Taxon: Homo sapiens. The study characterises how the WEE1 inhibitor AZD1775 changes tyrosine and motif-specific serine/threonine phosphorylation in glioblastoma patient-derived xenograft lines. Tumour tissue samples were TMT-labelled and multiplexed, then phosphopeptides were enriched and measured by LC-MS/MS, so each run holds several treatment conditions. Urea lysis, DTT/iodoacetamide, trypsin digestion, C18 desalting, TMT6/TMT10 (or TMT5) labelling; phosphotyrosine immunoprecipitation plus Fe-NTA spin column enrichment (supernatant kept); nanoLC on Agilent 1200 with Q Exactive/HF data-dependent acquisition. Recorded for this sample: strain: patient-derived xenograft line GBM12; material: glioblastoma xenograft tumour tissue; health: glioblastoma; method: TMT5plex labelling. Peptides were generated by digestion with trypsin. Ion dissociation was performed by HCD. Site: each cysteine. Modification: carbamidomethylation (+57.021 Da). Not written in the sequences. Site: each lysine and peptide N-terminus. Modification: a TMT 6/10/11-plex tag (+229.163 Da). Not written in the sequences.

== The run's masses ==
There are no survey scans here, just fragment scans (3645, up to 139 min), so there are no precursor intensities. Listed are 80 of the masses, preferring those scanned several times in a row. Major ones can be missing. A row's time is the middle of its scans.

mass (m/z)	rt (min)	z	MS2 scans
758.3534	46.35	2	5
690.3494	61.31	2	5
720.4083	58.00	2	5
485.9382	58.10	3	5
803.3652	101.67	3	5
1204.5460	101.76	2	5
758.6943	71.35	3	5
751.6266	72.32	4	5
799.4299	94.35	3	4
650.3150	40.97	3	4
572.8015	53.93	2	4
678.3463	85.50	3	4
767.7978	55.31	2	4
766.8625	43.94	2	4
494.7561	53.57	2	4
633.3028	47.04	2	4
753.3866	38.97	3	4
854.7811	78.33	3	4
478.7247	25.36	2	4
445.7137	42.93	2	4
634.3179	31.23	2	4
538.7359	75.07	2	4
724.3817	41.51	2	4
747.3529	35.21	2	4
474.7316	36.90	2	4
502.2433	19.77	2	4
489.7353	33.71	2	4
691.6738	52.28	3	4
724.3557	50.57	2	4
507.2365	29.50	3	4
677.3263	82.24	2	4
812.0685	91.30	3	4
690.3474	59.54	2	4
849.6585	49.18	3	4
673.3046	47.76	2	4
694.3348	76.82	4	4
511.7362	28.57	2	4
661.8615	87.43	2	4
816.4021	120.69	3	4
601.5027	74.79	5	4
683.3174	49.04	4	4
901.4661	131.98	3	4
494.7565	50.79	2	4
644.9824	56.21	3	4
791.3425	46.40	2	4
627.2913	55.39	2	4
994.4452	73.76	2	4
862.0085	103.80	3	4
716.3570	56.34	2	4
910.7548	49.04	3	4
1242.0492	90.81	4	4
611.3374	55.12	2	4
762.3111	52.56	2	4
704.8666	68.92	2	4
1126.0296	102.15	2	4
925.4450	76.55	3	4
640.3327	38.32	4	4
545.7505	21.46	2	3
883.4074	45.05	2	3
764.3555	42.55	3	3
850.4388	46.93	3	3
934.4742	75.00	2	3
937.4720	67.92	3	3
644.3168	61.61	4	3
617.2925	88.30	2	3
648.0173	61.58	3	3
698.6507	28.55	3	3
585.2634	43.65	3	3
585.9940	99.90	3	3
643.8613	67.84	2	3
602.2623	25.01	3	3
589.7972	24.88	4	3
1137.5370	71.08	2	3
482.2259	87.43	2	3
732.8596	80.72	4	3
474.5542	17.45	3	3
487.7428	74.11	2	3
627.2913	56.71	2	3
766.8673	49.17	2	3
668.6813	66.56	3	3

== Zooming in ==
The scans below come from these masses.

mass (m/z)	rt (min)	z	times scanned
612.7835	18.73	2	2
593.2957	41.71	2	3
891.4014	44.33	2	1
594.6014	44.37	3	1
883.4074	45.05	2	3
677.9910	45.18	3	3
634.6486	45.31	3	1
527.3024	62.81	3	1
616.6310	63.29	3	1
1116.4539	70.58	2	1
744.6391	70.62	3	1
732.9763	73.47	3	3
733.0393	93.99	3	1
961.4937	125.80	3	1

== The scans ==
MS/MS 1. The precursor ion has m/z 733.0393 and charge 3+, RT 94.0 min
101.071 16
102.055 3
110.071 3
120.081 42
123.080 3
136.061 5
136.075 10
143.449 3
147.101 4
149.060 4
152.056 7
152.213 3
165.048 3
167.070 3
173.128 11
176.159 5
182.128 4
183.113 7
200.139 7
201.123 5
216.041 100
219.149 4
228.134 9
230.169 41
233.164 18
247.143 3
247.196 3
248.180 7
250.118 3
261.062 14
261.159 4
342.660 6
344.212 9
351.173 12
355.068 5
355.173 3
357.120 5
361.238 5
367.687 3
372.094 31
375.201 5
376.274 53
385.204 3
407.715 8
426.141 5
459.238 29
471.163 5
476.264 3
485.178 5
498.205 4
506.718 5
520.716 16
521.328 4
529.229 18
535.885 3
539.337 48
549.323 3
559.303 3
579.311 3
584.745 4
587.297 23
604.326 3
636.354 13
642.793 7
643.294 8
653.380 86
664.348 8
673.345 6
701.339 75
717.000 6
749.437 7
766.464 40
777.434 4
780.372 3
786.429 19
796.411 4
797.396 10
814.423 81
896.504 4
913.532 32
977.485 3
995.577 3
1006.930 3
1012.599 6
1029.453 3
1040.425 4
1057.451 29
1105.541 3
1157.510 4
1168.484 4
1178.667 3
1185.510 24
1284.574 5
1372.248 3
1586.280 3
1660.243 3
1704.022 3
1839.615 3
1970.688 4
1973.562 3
Top candidate: NDQNLY(+79.97)QVFINYK (0.99)
Fragment annotation: 101.071 = Imm-Q; 120.081 = Imm-F; 136.075 = Imm-Y; 200.139 = int. NL-CO; 216.041 = Imm-Y(ph); 219.149 = int. VF-CO; 228.134 = int. NL; 230.169 = cleaved tag; 233.164 = int. FI-CO; 247.143 = int. VF; 261.159 = int. FI; 344.212 = b_1; 357.120 = int. LY(+79.97); 372.094 = int. Y(+79.97)Q; 375.201 = int. QVF; 376.274 = y_1; 459.238 = b_2; 471.163 = int. NLY(+79.97); 485.178 = int. LY(+79.97)Q; 521.328 = y_2-H2O; 539.337 = y_2; 559.303 = a_3; 587.297 = b_3; 636.354 = y_3-NH3; 653.380 = y_3; 673.345 = a_4; 701.339 = b_4; 749.437 = y_4-NH3; 766.464 = y_4; 786.429 = a_5; 796.411 = b_5-H2O; 797.396 = b_5-NH3; 814.423 = b_5; 896.504 = y_5-NH3; 913.532 = y_5; 995.577 = y_6-NH3; 1012.599 = y_6; 1029.453 = a_6; 1040.425 = b_6-NH3; 1057.451 = b_6; 1157.510 = a_7; 1168.484 = b_7-NH3; 1185.510 = b_7; 1284.574 = b_8

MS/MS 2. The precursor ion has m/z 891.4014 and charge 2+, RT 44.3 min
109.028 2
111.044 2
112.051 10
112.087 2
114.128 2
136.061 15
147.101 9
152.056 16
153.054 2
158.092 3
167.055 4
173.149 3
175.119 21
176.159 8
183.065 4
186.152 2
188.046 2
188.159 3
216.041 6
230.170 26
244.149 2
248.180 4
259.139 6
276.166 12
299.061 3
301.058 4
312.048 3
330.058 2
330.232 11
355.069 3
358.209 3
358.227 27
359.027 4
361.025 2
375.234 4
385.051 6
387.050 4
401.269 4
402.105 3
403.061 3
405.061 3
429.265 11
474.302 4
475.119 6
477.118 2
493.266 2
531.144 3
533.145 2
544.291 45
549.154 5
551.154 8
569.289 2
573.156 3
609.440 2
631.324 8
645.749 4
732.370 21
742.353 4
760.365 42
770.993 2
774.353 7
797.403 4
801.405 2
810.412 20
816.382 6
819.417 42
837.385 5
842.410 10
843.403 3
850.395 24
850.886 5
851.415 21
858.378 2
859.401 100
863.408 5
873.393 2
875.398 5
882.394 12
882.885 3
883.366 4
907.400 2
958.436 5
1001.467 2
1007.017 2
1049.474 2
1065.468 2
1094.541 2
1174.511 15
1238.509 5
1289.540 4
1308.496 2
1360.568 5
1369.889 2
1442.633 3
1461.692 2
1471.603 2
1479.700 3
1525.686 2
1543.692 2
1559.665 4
Top candidate: QADSEM(+15.99)TGY(+79.97)VVTR (0.99)
Fragment annotation: 112.087 = Imm-R-NH3; 158.092 = y_1-NH3; 175.119 = y_1; 216.041 = Imm-Y(ph); 230.170 = cleaved tag; 259.139 = y_2-NH3; 276.166 = y_2; 330.232 = a_1; 358.209 = y_3-NH3; 358.227 = b_1; 375.234 = y_3; 401.269 = a_2; 402.105 = int. TGY(+79.97); 429.265 = b_2; 474.302 = y_4; 544.291 = b_3; 631.324 = b_4; 732.370 = a_5; 742.353 = b_5-H2O; 760.365 = b_5; 774.353 = y_6; 842.410 = parent-H3PO4++; 843.403 = b_6-CH4SO; 858.378 = y_7-NH3; 859.401 = parent-CH4SO++; 875.398 = y_7; 882.394 = parent-H2O++; 882.885 = parent-NH3++; 907.400 = b_6; 958.436 = y_8-CH4SO; 1001.467 = b_8-CH4SO; 1065.468 = b_8; 1174.511 = y_10-CH4SO; 1238.509 = y_10; 1289.540 = y_11-CH4SO; 1308.496 = b_9; 1360.568 = y_12-CH4SO; 1442.633 = b_11-CH4SO; 1543.692 = b_12-CH4SO

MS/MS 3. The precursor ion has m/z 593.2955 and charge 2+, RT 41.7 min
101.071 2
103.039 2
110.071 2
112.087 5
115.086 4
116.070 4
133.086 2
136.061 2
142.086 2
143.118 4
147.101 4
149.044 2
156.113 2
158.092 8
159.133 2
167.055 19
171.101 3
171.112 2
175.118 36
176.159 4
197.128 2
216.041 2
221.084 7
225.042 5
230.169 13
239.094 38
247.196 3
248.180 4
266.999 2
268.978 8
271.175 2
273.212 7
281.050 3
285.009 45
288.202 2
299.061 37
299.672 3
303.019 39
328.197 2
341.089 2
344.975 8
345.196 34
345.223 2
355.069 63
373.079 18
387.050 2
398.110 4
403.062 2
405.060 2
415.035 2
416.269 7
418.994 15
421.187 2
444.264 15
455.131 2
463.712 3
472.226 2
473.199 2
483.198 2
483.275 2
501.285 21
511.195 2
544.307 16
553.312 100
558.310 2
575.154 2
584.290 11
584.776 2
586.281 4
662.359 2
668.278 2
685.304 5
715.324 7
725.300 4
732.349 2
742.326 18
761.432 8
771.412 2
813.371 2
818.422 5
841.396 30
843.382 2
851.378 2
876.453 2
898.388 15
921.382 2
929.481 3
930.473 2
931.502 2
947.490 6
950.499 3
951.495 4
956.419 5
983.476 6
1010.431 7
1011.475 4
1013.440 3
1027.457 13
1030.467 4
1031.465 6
Top candidate: DVGPY(+79.97)GIR (0.99)
Fragment annotation: 112.087 = Imm-R-NH3; 158.092 = y_1-NH3; 175.118 = y_1; 216.041 = Imm-Y(ph); 230.169 = cleaved tag; 271.175 = y_2-NH3; 288.202 = y_2; 328.197 = y_3-NH3; 345.196 = b_1; 345.223 = y_3; 398.110 = int. GPY(+79.97); 416.269 = a_2; 444.264 = b_2; 455.131 = int. GPY(+79.97)G; 483.275 = b_3-H2O; 501.285 = b_3; 511.195 = int. PY(+79.97)GI; 544.307 = parent-H3PO4++; 584.290 = parent-H2O++; 584.776 = parent-NH3++; 668.278 = y_5-NH3; 685.304 = y_5; 725.300 = y_6-NH3; 742.326 = y_6; 841.396 = y_7; 898.388 = b_6; 983.476 = a_7; 1011.475 = b_7

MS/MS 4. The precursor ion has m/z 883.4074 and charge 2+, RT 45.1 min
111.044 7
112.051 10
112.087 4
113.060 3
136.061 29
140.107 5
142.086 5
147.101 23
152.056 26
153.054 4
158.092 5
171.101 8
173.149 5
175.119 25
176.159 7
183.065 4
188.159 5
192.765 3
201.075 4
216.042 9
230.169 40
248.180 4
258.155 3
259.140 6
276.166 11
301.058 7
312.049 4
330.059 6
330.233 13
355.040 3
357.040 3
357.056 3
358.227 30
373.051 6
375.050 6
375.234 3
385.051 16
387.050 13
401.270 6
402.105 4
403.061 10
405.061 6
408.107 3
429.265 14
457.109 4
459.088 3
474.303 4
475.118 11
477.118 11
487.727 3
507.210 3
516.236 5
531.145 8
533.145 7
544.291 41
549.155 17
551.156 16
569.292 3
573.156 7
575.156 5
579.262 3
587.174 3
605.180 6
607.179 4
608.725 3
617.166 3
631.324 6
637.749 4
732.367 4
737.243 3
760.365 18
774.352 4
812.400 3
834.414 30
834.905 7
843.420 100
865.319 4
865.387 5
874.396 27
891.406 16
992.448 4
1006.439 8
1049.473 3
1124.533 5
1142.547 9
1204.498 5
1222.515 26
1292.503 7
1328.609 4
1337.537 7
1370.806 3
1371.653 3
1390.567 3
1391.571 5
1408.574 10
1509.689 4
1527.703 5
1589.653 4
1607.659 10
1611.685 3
Relative to scan 2, the neutral mass is about 15.99 Da lighter. Shared peaks include that scan's b_3, b_4, b_5, y_1, y_2, y_3, y_4 and y_6. Moved by the same mass: that scan's b_6 to 891.406, b_8 to 1049.473, b_9 to 1292.503, y_10 to 1222.515.
Top candidate: QADSEMTGY(+79.97)VVTR (0.99)
Fragment annotation: 112.087 = Imm-R-NH3; 158.092 = y_1-NH3; 175.119 = y_1; 216.042 = Imm-Y(ph); 230.169 = cleaved tag; 258.155 = y_2-H2O; 259.140 = y_2-NH3; 276.166 = y_2; 330.233 = a_1; 358.227 = b_1; 375.234 = y_3; 401.270 = a_2; 402.105 = int. TGY(+79.97); 429.265 = b_2; 474.303 = y_4; 533.145 = int. MTGY(+79.97); 544.291 = b_3; 631.324 = b_4; 732.367 = a_5; 760.365 = b_5; 774.352 = y_6; 834.414 = parent-H3PO4++; 874.396 = parent-H2O++; 891.406 = b_6; 992.448 = b_7; 1006.439 = y_8; 1049.473 = b_8; 1204.498 = y_10-H2O; 1222.515 = y_10; 1292.503 = b_9; 1337.537 = y_11; 1390.567 = y_12-H2O; 1391.571 = b_10; 1408.574 = y_12

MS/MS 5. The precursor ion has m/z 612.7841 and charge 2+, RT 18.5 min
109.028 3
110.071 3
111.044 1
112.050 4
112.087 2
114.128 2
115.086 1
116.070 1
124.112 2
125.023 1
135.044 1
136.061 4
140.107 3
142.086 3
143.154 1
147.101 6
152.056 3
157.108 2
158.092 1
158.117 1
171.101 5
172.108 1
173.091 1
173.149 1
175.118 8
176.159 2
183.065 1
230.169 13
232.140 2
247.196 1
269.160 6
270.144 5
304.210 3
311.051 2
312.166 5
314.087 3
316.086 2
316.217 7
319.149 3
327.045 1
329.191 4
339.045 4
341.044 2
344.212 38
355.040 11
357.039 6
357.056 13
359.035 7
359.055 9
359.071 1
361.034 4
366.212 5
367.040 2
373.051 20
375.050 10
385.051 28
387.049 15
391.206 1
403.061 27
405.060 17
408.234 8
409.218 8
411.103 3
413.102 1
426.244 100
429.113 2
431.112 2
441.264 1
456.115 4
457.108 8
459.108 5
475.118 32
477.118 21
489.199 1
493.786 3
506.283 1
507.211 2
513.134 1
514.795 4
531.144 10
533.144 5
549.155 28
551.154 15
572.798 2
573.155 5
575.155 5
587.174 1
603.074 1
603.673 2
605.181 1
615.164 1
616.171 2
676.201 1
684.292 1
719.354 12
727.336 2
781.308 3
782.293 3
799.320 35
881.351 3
Top candidate: NPY(+79.97)DPPGR (0.99)
Fragment annotation: 112.087 = Imm-R-NH3; 157.108 = y_1-H2O; 158.092 = y_1-NH3; 175.118 = y_1; 230.169 = cleaved tag; 232.140 = y_2; 312.166 = y_3-NH3; 316.217 = a_1; 329.191 = y_3; 344.212 = b_1; 408.234 = y_4-H2O; 409.218 = y_4-NH3; 426.244 = y_4; 441.264 = b_2; 456.115 = int. PY(+79.97)D; 684.292 = b_3; 781.308 = b_4-H2O; 782.293 = b_4-NH3; 799.320 = b_4; 881.351 = y_7

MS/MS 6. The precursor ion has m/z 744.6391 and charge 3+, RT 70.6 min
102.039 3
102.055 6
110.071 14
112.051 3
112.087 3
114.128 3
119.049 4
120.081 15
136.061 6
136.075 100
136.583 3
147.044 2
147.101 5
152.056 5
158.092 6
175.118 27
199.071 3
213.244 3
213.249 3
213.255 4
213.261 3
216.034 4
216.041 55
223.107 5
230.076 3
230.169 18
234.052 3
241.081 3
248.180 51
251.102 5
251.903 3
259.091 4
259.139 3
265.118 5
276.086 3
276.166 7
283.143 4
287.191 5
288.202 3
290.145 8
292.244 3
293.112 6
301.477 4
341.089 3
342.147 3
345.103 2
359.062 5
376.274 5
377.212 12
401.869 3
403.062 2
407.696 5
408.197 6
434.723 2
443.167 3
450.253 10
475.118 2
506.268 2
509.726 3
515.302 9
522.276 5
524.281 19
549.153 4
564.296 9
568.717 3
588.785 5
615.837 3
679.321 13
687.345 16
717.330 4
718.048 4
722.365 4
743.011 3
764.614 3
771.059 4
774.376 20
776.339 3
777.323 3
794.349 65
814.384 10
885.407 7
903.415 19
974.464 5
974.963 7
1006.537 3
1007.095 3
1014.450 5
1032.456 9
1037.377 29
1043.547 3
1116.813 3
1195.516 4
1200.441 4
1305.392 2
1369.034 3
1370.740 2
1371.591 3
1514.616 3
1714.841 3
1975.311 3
Top candidate: GYNDDY(+79.97)YEESYFTTR (0.99)
Fragment annotation: 102.055 = Imm-E; 112.087 = Imm-R-NH3; 120.081 = Imm-F; 136.075 = Imm-Y; 158.092 = y_1-NH3; 175.118 = y_1; 216.041 = Imm-Y(ph); 223.107 = int. SY-CO; 230.076 = int. ND; 230.169 = cleaved tag; 241.081 = int. EE-H2O; 251.102 = int. SY; 259.091 = int. EE; 259.139 = y_2-NH3; 265.118 = int. YE-CO; 276.166 = y_2; 287.191 = b_1; 293.112 = int. YE; 345.103 = int. NDD; 359.062 = int. DY(+79.97); 377.212 = y_3; 450.253 = b_2; 506.268 = y_4-H2O; 524.281 = y_4; 564.296 = b_3; 679.321 = b_4; 687.345 = y_5; 774.376 = y_6; 776.339 = b_5-H2O; 777.323 = b_5-NH3; 794.349 = b_5; 885.407 = y_7-H2O; 903.415 = y_7; 1014.450 = y_8-H2O; 1032.456 = y_8; 1037.377 = b_6; 1195.516 = y_9; 1200.441 = b_7

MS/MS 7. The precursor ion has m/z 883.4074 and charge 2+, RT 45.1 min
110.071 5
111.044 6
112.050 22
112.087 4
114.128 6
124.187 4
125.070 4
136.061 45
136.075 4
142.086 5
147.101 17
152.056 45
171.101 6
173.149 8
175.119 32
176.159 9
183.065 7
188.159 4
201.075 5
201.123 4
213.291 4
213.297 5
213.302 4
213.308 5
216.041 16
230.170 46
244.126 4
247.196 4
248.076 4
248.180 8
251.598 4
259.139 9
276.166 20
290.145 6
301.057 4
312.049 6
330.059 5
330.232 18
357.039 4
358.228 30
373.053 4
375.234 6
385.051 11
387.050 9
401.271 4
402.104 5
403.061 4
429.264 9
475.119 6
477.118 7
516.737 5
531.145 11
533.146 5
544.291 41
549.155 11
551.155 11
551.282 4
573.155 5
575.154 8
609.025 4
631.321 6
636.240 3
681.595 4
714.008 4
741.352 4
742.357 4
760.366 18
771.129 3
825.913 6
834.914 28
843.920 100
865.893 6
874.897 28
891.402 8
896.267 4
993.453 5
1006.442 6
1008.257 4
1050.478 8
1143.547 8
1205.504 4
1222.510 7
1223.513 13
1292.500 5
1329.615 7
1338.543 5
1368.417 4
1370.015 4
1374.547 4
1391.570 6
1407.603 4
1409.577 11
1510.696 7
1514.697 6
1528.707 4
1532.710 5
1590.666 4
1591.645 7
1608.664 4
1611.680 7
Same precursor as scan 4 and at about the same time. The peaks in common include that scan's b_6, b_9, b_10, y_1, y_2, y_3, y_8 and y_10.
Top candidate: QADSEMTGY(+79.97)VVTR (0.99)
Fragment annotation: 112.087 = Imm-R-NH3; 136.075 = Imm-Y; 175.119 = y_1; 216.041 = Imm-Y(ph); 230.170 = cleaved tag; 259.139 = y_2-NH3; 276.166 = y_2; 330.232 = a_1; 358.228 = b_1; 375.234 = y_3; 401.271 = a_2; 402.104 = int. TGY(+79.97); 429.264 = b_2; 533.146 = int. MTGY(+79.97); 544.291 = b_3; 631.321 = b_4; 742.357 = b_5-H2O; 760.366 = b_5; 874.897 = parent-NH3++; 891.402 = b_6; 1006.442 = y_8; 1222.510 = y_10; 1292.500 = b_9; 1374.547 = b_10-NH3; 1391.570 = b_10

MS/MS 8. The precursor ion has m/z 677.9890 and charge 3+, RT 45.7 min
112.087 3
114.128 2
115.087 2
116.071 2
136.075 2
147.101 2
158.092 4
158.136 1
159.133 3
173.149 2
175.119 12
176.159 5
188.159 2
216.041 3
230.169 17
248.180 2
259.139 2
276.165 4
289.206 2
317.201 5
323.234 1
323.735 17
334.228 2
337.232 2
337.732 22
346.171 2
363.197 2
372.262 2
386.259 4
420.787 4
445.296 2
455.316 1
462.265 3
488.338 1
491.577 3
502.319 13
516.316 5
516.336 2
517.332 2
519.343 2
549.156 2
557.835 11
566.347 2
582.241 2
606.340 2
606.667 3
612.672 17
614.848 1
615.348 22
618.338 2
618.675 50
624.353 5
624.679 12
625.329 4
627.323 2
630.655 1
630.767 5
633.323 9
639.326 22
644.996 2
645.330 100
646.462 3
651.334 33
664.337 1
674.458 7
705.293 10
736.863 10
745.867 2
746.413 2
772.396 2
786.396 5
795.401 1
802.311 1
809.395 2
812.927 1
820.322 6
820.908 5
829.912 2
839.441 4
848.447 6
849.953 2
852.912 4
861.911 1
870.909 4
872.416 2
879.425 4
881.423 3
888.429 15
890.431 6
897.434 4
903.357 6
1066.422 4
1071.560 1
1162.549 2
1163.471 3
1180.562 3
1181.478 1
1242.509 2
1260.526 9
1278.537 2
Top candidate: SKPPYT(+79.97)DY(+79.97)VSTR (0.99)
Fragment annotation: 112.087 = Imm-R-NH3; 136.075 = Imm-Y; 158.092 = y_1-NH3; 175.119 = y_1; 216.041 = Imm-Y(ph); 230.169 = cleaved tag; 259.139 = y_2-NH3; 276.165 = y_2; 289.206 = a_1; 317.201 = b_1; 337.732 = b_2++; 346.171 = y_3-NH3; 363.197 = y_3; 386.259 = b_3++; 455.316 = int. KP; 462.265 = y_4; 516.316 = b_5++; 557.835 = b_6-H3PO4++; 582.241 = y_9-H3PO4++; 615.348 = b_7-H3PO4++; 630.767 = y_10-H3PO4++; 645.330 = parent-H3PO4+++; 646.462 = a_2; 664.337 = b_7++; 674.458 = b_2; 705.293 = y_5; 736.863 = b_8-H3PO4++; 786.396 = b_9-H3PO4++; 802.311 = y_6-H2O; 809.395 = y_11-H3PO4++; 820.322 = y_6; 829.912 = b_10-H3PO4++; 903.357 = y_7-H3PO4; 1066.422 = y_8-H3PO4; 1163.471 = y_9-H3PO4; 1260.526 = y_10-H3PO4

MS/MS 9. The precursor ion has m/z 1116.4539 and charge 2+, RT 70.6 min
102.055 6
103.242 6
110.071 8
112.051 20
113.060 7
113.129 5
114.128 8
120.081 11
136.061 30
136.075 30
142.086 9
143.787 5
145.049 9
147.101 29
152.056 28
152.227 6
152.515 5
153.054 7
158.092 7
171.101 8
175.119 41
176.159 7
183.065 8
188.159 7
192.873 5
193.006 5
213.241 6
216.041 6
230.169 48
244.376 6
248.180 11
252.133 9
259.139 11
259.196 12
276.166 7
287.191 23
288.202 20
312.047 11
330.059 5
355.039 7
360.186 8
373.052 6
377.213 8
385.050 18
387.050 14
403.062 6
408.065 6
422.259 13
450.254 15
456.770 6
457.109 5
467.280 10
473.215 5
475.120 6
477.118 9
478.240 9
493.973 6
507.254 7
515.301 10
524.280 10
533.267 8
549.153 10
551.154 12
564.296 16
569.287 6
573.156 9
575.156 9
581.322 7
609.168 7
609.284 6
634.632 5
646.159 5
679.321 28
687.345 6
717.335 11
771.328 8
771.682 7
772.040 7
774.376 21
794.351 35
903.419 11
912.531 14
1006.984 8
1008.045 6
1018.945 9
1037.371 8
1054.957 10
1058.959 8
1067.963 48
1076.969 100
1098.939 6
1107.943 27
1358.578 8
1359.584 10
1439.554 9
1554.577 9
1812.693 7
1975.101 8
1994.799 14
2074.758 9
The same neutral mass as scan 6, in a different charge state and at about the same time. Recurring here: that scan's b_6, y_1, y_2, y_3, y_4, y_5, y_6 and y_7.
Top candidate: GYNDDY(+79.97)YEESYFTTR (0.90); or GYNDDYY(+79.97)EESYFTTR (0.05)
Fragment annotation, assuming the first: 102.055 = Imm-E; 120.081 = Imm-F; 136.075 = Imm-Y; 158.092 = y_1-NH3; 175.119 = y_1; 216.041 = Imm-Y(ph); 230.169 = cleaved tag; 259.139 = y_2-NH3; 259.196 = a_1; 276.166 = y_2; 287.191 = b_1; 360.186 = y_3-NH3; 377.213 = y_3; 422.259 = a_2; 450.254 = b_2; 507.254 = y_4-NH3; 524.280 = y_4; 564.296 = b_3; 679.321 = b_4; 687.345 = y_5; 774.376 = y_6; 794.351 = b_5; 903.419 = y_7; 1037.371 = b_6; 1107.943 = parent-NH3++

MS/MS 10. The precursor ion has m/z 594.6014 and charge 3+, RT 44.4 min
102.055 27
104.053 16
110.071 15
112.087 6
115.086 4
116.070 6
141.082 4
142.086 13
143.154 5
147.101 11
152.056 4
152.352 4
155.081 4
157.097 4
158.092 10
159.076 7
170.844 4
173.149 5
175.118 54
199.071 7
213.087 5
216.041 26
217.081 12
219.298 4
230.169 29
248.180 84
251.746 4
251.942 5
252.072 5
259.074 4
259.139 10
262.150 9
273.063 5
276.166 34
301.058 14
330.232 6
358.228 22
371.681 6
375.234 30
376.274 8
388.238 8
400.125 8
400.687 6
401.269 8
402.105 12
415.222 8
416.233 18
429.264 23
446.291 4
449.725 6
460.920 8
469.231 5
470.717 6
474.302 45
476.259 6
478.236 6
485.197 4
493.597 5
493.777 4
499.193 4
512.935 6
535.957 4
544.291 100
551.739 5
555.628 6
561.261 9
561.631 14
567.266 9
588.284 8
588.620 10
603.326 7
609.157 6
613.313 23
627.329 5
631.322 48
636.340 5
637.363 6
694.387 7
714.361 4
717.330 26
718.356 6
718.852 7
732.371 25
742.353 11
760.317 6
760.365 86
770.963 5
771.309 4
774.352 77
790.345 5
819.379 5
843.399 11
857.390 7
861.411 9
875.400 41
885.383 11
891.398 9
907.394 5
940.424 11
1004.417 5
Same neutral mass as scan 2, in a different charge state and at about the same time. Shared peaks include that scan's b_5, b_6, y_1, y_2, y_3, y_4, y_6 and y_7.
Top candidate: QADSEM(+15.99)TGY(+79.97)VVTR (0.99)
Fragment annotation: 102.055 = Imm-E; 104.053 = Imm-M; 112.087 = Imm-R-NH3; 158.092 = y_1-NH3; 159.076 = int. TG; 175.118 = y_1; 199.071 = int. SE-H2O; 216.041 = Imm-Y(ph); 217.081 = int. SE; 230.169 = cleaved tag; 259.139 = y_2-NH3; 273.063 = int. GY(+79.97)-CO; 276.166 = y_2; 301.058 = int. GY(+79.97); 330.232 = a_1; 358.228 = b_1; 375.234 = y_3; 400.125 = int. GY(+79.97)V; 401.269 = a_2; 402.105 = int. TGY(+79.97); 429.264 = b_2; 474.302 = y_4; 499.193 = int. GY(+79.97)VV; 544.291 = b_3; 603.326 = a_4; 613.313 = b_4-H2O; 631.322 = b_4; 717.330 = y_5; 732.371 = a_5; 742.353 = b_5-H2O; 760.365 = b_5; 774.352 = y_6; 843.399 = b_6-CH4SO; 857.390 = y_7-H2O; 875.400 = y_7; 891.398 = parent++; 907.394 = b_6; 1004.417 = y_8-H2O

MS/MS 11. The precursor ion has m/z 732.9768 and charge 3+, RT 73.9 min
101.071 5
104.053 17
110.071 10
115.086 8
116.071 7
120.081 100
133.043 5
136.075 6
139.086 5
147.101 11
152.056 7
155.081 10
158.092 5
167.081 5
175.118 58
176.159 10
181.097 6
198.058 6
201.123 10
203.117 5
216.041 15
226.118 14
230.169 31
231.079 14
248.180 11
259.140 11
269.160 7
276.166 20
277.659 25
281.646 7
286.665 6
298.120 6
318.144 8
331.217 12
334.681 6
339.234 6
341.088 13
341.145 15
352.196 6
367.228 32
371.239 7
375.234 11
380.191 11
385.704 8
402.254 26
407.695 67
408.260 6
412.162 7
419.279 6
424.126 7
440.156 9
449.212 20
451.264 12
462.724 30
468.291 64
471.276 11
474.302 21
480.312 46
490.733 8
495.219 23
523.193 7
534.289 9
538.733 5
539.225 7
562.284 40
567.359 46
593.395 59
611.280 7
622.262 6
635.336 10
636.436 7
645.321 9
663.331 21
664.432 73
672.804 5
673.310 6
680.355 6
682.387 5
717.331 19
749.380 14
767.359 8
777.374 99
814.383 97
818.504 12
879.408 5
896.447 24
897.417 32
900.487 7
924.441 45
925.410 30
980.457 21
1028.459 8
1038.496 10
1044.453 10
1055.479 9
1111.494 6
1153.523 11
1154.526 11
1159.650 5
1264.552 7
Top candidate: TACTNFMM(+15.99)T(+79.97)PY(+79.97)VVTR (0.85); or TACTNFM(+15.99)MT(+79.97)PY(+79.97)VVTR (0.10)
Fragment annotation, assuming the first: 104.053 = Imm-M; 120.081 = Imm-F; 133.043 = Imm-C(cam); 136.075 = Imm-Y; 158.092 = y_1-NH3; 175.118 = y_1; 201.123 = int. VT; 216.041 = Imm-Y(ph); 230.169 = cleaved tag; 259.140 = y_2-NH3; 276.166 = y_2; 331.217 = b_1; 341.088 = int. PY(+79.97); 375.234 = y_3; 402.254 = b_2; 407.695 = y_6++; 440.156 = int. PY(+79.97)V; 449.212 = y_7-H3PO4++; 474.302 = y_4; 523.193 = int. CTNF; 534.289 = a_3; 539.225 = int. PY(+79.97)VV; 562.284 = b_3; 635.336 = a_4; 645.321 = b_4-H2O; 663.331 = b_4; 717.331 = y_5; 749.380 = a_5; 777.374 = b_5; 814.383 = y_6; 896.447 = a_6; 897.417 = y_7-H3PO4; 924.441 = b_6; 1044.453 = y_8-H3PO4; 1055.479 = b_7

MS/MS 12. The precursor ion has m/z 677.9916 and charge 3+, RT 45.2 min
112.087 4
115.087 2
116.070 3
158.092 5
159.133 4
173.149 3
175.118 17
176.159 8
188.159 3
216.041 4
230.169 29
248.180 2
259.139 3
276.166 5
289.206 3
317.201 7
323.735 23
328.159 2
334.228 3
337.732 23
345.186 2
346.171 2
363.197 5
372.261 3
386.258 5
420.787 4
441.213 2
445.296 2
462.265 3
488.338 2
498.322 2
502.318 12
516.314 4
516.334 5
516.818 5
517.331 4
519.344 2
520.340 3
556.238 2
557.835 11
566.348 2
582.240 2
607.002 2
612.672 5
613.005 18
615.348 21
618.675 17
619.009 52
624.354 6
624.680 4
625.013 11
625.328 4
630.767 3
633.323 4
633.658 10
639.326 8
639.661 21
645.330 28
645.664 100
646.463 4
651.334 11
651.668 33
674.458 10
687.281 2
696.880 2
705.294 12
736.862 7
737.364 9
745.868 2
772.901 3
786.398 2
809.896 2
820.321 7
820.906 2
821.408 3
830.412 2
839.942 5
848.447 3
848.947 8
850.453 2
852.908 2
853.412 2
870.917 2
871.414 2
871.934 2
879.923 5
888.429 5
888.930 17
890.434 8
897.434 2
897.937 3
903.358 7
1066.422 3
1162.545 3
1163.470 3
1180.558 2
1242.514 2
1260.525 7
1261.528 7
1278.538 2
The same precursor as scan 8. Shared peaks include that scan's b_3++, b_5++, y_1, y_2, y_3, y_4, y_5 and y_6.
Top candidate: SKPPYT(+79.97)DY(+79.97)VSTR (0.99)
Fragment annotation: 112.087 = Imm-R-NH3; 158.092 = y_1-NH3; 175.118 = y_1; 216.041 = Imm-Y(ph); 230.169 = cleaved tag; 259.139 = y_2-NH3; 276.166 = y_2; 289.206 = a_1; 317.201 = b_1; 337.732 = b_2++; 345.186 = y_3-H2O; 346.171 = y_3-NH3; 363.197 = y_3; 386.258 = b_3++; 462.265 = y_4; 516.314 = b_5++; 557.835 = b_6-H3PO4++; 582.240 = y_9-H3PO4++; 615.348 = b_7-H3PO4++; 630.767 = y_10-H3PO4++; 645.330 = parent-H3PO4+++; 646.463 = a_2; 674.458 = b_2; 687.281 = y_5-H2O; 705.294 = y_5; 736.862 = b_8-H3PO4++; 737.364 = b_8-H3PO4++ isotope; 786.398 = b_9-H3PO4++; 820.321 = y_6; 903.358 = y_7-H3PO4; 1066.422 = y_8-H3PO4; 1163.470 = y_9-H3PO4; 1260.525 = y_10-H3PO4; 1261.528 = y_10-H3PO4 isotope

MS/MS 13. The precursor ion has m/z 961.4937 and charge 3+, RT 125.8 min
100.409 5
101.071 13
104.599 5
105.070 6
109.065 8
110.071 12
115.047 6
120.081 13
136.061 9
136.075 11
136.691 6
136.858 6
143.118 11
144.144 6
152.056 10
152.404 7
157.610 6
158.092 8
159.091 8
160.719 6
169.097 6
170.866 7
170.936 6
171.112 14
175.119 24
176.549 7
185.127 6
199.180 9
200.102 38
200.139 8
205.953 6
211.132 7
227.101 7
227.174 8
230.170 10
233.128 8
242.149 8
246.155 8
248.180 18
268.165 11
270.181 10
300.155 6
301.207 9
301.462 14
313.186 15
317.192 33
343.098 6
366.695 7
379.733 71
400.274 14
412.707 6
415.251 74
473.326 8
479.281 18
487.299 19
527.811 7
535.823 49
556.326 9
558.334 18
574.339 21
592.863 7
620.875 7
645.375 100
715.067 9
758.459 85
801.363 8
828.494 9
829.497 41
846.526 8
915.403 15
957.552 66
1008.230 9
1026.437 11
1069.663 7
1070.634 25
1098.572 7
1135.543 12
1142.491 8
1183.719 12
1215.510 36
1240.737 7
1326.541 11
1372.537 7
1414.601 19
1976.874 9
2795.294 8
Top candidate: AVSSAIAQLLGEVAQGNENY(+79.97)AGIAAR (0.99)
Fragment annotation: 101.071 = Imm-Q; 136.075 = Imm-Y; 143.118 = int. LG-CO; 158.092 = y_1-NH3; 171.112 = int. LG; 175.119 = y_1; 185.127 = int. AI; 199.180 = int. LL-CO; 200.102 = int. AQ; 227.174 = int. LL; 230.170 = cleaved tag; 242.149 = int. QL; 246.155 = y_2; 300.155 = int. LGE; 301.207 = b_1; 313.186 = int. IAQ; 317.192 = y_3; 400.274 = b_2; 556.326 = b_4-H2O; 558.334 = y_6; 574.339 = b_4; 645.375 = b_5; 758.459 = b_6; 801.363 = y_7; 829.497 = b_7; 915.403 = y_8; 957.552 = b_8; 1026.437 = y_9-H2O; 1070.634 = b_9; 1183.719 = b_10; 1215.510 = y_11; 1240.737 = b_11; 1326.541 = y_12-NH3; 1414.601 = y_13

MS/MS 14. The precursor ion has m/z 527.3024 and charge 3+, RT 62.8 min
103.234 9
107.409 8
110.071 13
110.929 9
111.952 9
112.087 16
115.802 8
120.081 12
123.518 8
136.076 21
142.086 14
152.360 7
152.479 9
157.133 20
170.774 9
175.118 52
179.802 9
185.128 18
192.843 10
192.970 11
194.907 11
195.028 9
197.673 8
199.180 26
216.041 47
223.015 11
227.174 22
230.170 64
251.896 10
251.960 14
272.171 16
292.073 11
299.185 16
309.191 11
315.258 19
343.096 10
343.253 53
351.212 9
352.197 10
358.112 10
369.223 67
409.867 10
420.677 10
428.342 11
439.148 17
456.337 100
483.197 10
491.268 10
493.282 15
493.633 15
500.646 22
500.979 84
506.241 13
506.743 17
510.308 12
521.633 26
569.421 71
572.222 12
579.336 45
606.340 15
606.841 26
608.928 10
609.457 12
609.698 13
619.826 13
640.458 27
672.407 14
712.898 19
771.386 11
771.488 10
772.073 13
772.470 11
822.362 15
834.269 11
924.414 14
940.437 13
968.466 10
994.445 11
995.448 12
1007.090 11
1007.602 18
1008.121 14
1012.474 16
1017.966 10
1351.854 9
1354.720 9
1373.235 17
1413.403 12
Top candidate: LLLATY(+79.97)ARPPR (0.99)
Fragment annotation: 112.087 = Imm-R-NH3; 136.076 = Imm-Y; 175.118 = y_1; 216.041 = Imm-Y(ph); 230.170 = cleaved tag; 272.171 = y_2; 315.258 = a_1; 343.253 = b_1; 351.212 = y_3-H2O; 352.197 = y_3-NH3; 369.223 = y_3; 428.342 = a_2; 456.337 = b_2; 506.241 = y_8++; 569.421 = b_3; 572.222 = int. TY(+79.97)AR; 579.336 = y_5-NH3; 606.340 = b_8++; 640.458 = b_4; 822.362 = y_6-NH3; 940.437 = y_7; 994.445 = y_8-NH3; 995.448 = y_8-NH3 isotope

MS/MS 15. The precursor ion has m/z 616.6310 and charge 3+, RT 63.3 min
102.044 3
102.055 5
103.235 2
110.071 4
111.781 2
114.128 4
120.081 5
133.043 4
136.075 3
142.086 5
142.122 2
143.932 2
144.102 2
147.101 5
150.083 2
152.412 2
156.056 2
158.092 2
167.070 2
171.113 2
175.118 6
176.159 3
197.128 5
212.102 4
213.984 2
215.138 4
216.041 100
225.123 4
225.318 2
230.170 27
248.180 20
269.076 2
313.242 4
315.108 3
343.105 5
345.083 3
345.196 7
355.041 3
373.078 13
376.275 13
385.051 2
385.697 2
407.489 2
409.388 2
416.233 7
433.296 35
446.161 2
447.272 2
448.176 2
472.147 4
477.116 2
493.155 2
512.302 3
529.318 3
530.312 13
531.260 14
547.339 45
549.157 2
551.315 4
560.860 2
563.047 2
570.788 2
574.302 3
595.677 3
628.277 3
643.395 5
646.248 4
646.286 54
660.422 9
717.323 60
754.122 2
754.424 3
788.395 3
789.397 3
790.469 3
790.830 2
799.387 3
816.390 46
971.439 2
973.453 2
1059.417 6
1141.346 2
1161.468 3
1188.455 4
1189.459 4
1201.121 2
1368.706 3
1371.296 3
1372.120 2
Top candidate: DADDAVY(+79.97)ELNGK (0.99)
Fragment annotation: 102.055 = Imm-E; 136.075 = Imm-Y; 171.113 = int. AV; 216.041 = Imm-Y(ph); 230.170 = cleaved tag; 315.108 = int. VY(+79.97)-CO; 343.105 = int. VY(+79.97); 345.083 = int. Y(+79.97)E-CO; 345.196 = b_1; 373.078 = int. Y(+79.97)E; 376.275 = y_1; 416.233 = b_2; 433.296 = y_2; 472.147 = int. VY(+79.97)E; 530.312 = y_3-NH3; 531.260 = b_3; 547.339 = y_3; 628.277 = b_4-H2O; 643.395 = y_4-NH3; 646.286 = b_4; 660.422 = y_4; 717.323 = b_5; 788.395 = a_6; 789.397 = a_6 isotope; 816.390 = b_6; 1059.417 = b_7; 1188.455 = b_8; 1189.459 = b_8 isotope

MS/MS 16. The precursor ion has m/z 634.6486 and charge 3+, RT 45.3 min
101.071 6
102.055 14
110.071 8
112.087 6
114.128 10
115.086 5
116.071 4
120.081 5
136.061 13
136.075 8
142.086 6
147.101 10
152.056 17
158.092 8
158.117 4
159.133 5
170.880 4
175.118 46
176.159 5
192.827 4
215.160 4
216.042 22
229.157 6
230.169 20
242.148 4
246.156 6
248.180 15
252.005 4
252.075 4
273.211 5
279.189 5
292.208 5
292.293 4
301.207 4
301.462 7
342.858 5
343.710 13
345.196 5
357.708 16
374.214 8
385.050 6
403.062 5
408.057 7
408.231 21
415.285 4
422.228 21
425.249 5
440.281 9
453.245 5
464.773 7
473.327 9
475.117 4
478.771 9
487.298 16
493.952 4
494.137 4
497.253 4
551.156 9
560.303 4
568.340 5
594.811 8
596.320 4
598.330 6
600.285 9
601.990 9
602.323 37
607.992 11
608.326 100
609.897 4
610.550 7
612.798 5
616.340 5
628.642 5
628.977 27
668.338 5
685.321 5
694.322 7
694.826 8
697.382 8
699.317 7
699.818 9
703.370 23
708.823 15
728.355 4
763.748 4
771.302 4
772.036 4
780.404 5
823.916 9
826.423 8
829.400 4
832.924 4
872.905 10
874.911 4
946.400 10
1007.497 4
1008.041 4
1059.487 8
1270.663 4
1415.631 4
Top candidate: ARQEELY(+79.97)SELQAR (0.99)
Fragment annotation: 101.071 = Imm-Q; 102.055 = Imm-E; 112.087 = Imm-R-NH3; 136.075 = Imm-Y; 158.092 = y_1-NH3; 175.118 = y_1; 216.042 = Imm-Y(ph); 229.157 = b_2++; 230.169 = cleaved tag; 246.156 = y_2; 273.211 = a_1; 301.207 = b_1; 357.708 = b_4++; 374.214 = y_3; 422.228 = b_5++; 440.281 = b_2-NH3; 478.771 = b_6++; 487.298 = y_4; 568.340 = b_3-NH3; 598.330 = y_5-H2O; 600.285 = b_7++; 601.990 = parent-H3PO4+++; 616.340 = y_5; 628.642 = parent-H2O+++; 628.977 = parent-NH3+++; 697.382 = b_4-NH3; 699.317 = b_9-H2O++; 699.818 = b_9-H2O++ isotope; 703.370 = y_6; 826.423 = b_5-NH3; 946.400 = y_7; 1059.487 = y_8; 1415.631 = b_9

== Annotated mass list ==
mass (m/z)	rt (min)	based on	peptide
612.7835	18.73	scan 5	NPY(+79.97)DPPGR
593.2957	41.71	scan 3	DVGPY(+79.97)GIR
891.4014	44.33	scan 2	QADSEM(+15.99)TGY(+79.97)VVTR
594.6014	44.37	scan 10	QADSEM(+15.99)TGY(+79.97)VVTR
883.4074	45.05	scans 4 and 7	QADSEMTGY(+79.97)VVTR
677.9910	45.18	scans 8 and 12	SKPPYT(+79.97)DY(+79.97)VSTR
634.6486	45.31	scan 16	ARQEELY(+79.97)SELQAR
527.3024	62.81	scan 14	LLLATY(+79.97)ARPPR
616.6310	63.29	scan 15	DADDAVY(+79.97)ELNGK
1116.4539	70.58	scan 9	GYNDDY(+79.97)YEESYFTTR (site uncertain)
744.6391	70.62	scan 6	GYNDDY(+79.97)YEESYFTTR
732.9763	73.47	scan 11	TACTNFMM(+15.99)T(+79.97)PY(+79.97)VVTR (site uncertain)
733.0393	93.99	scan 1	NDQNLY(+79.97)QVFINYK
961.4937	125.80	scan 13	AVSSAIAQLLGEVAQGNENY(+79.97)AGIAAR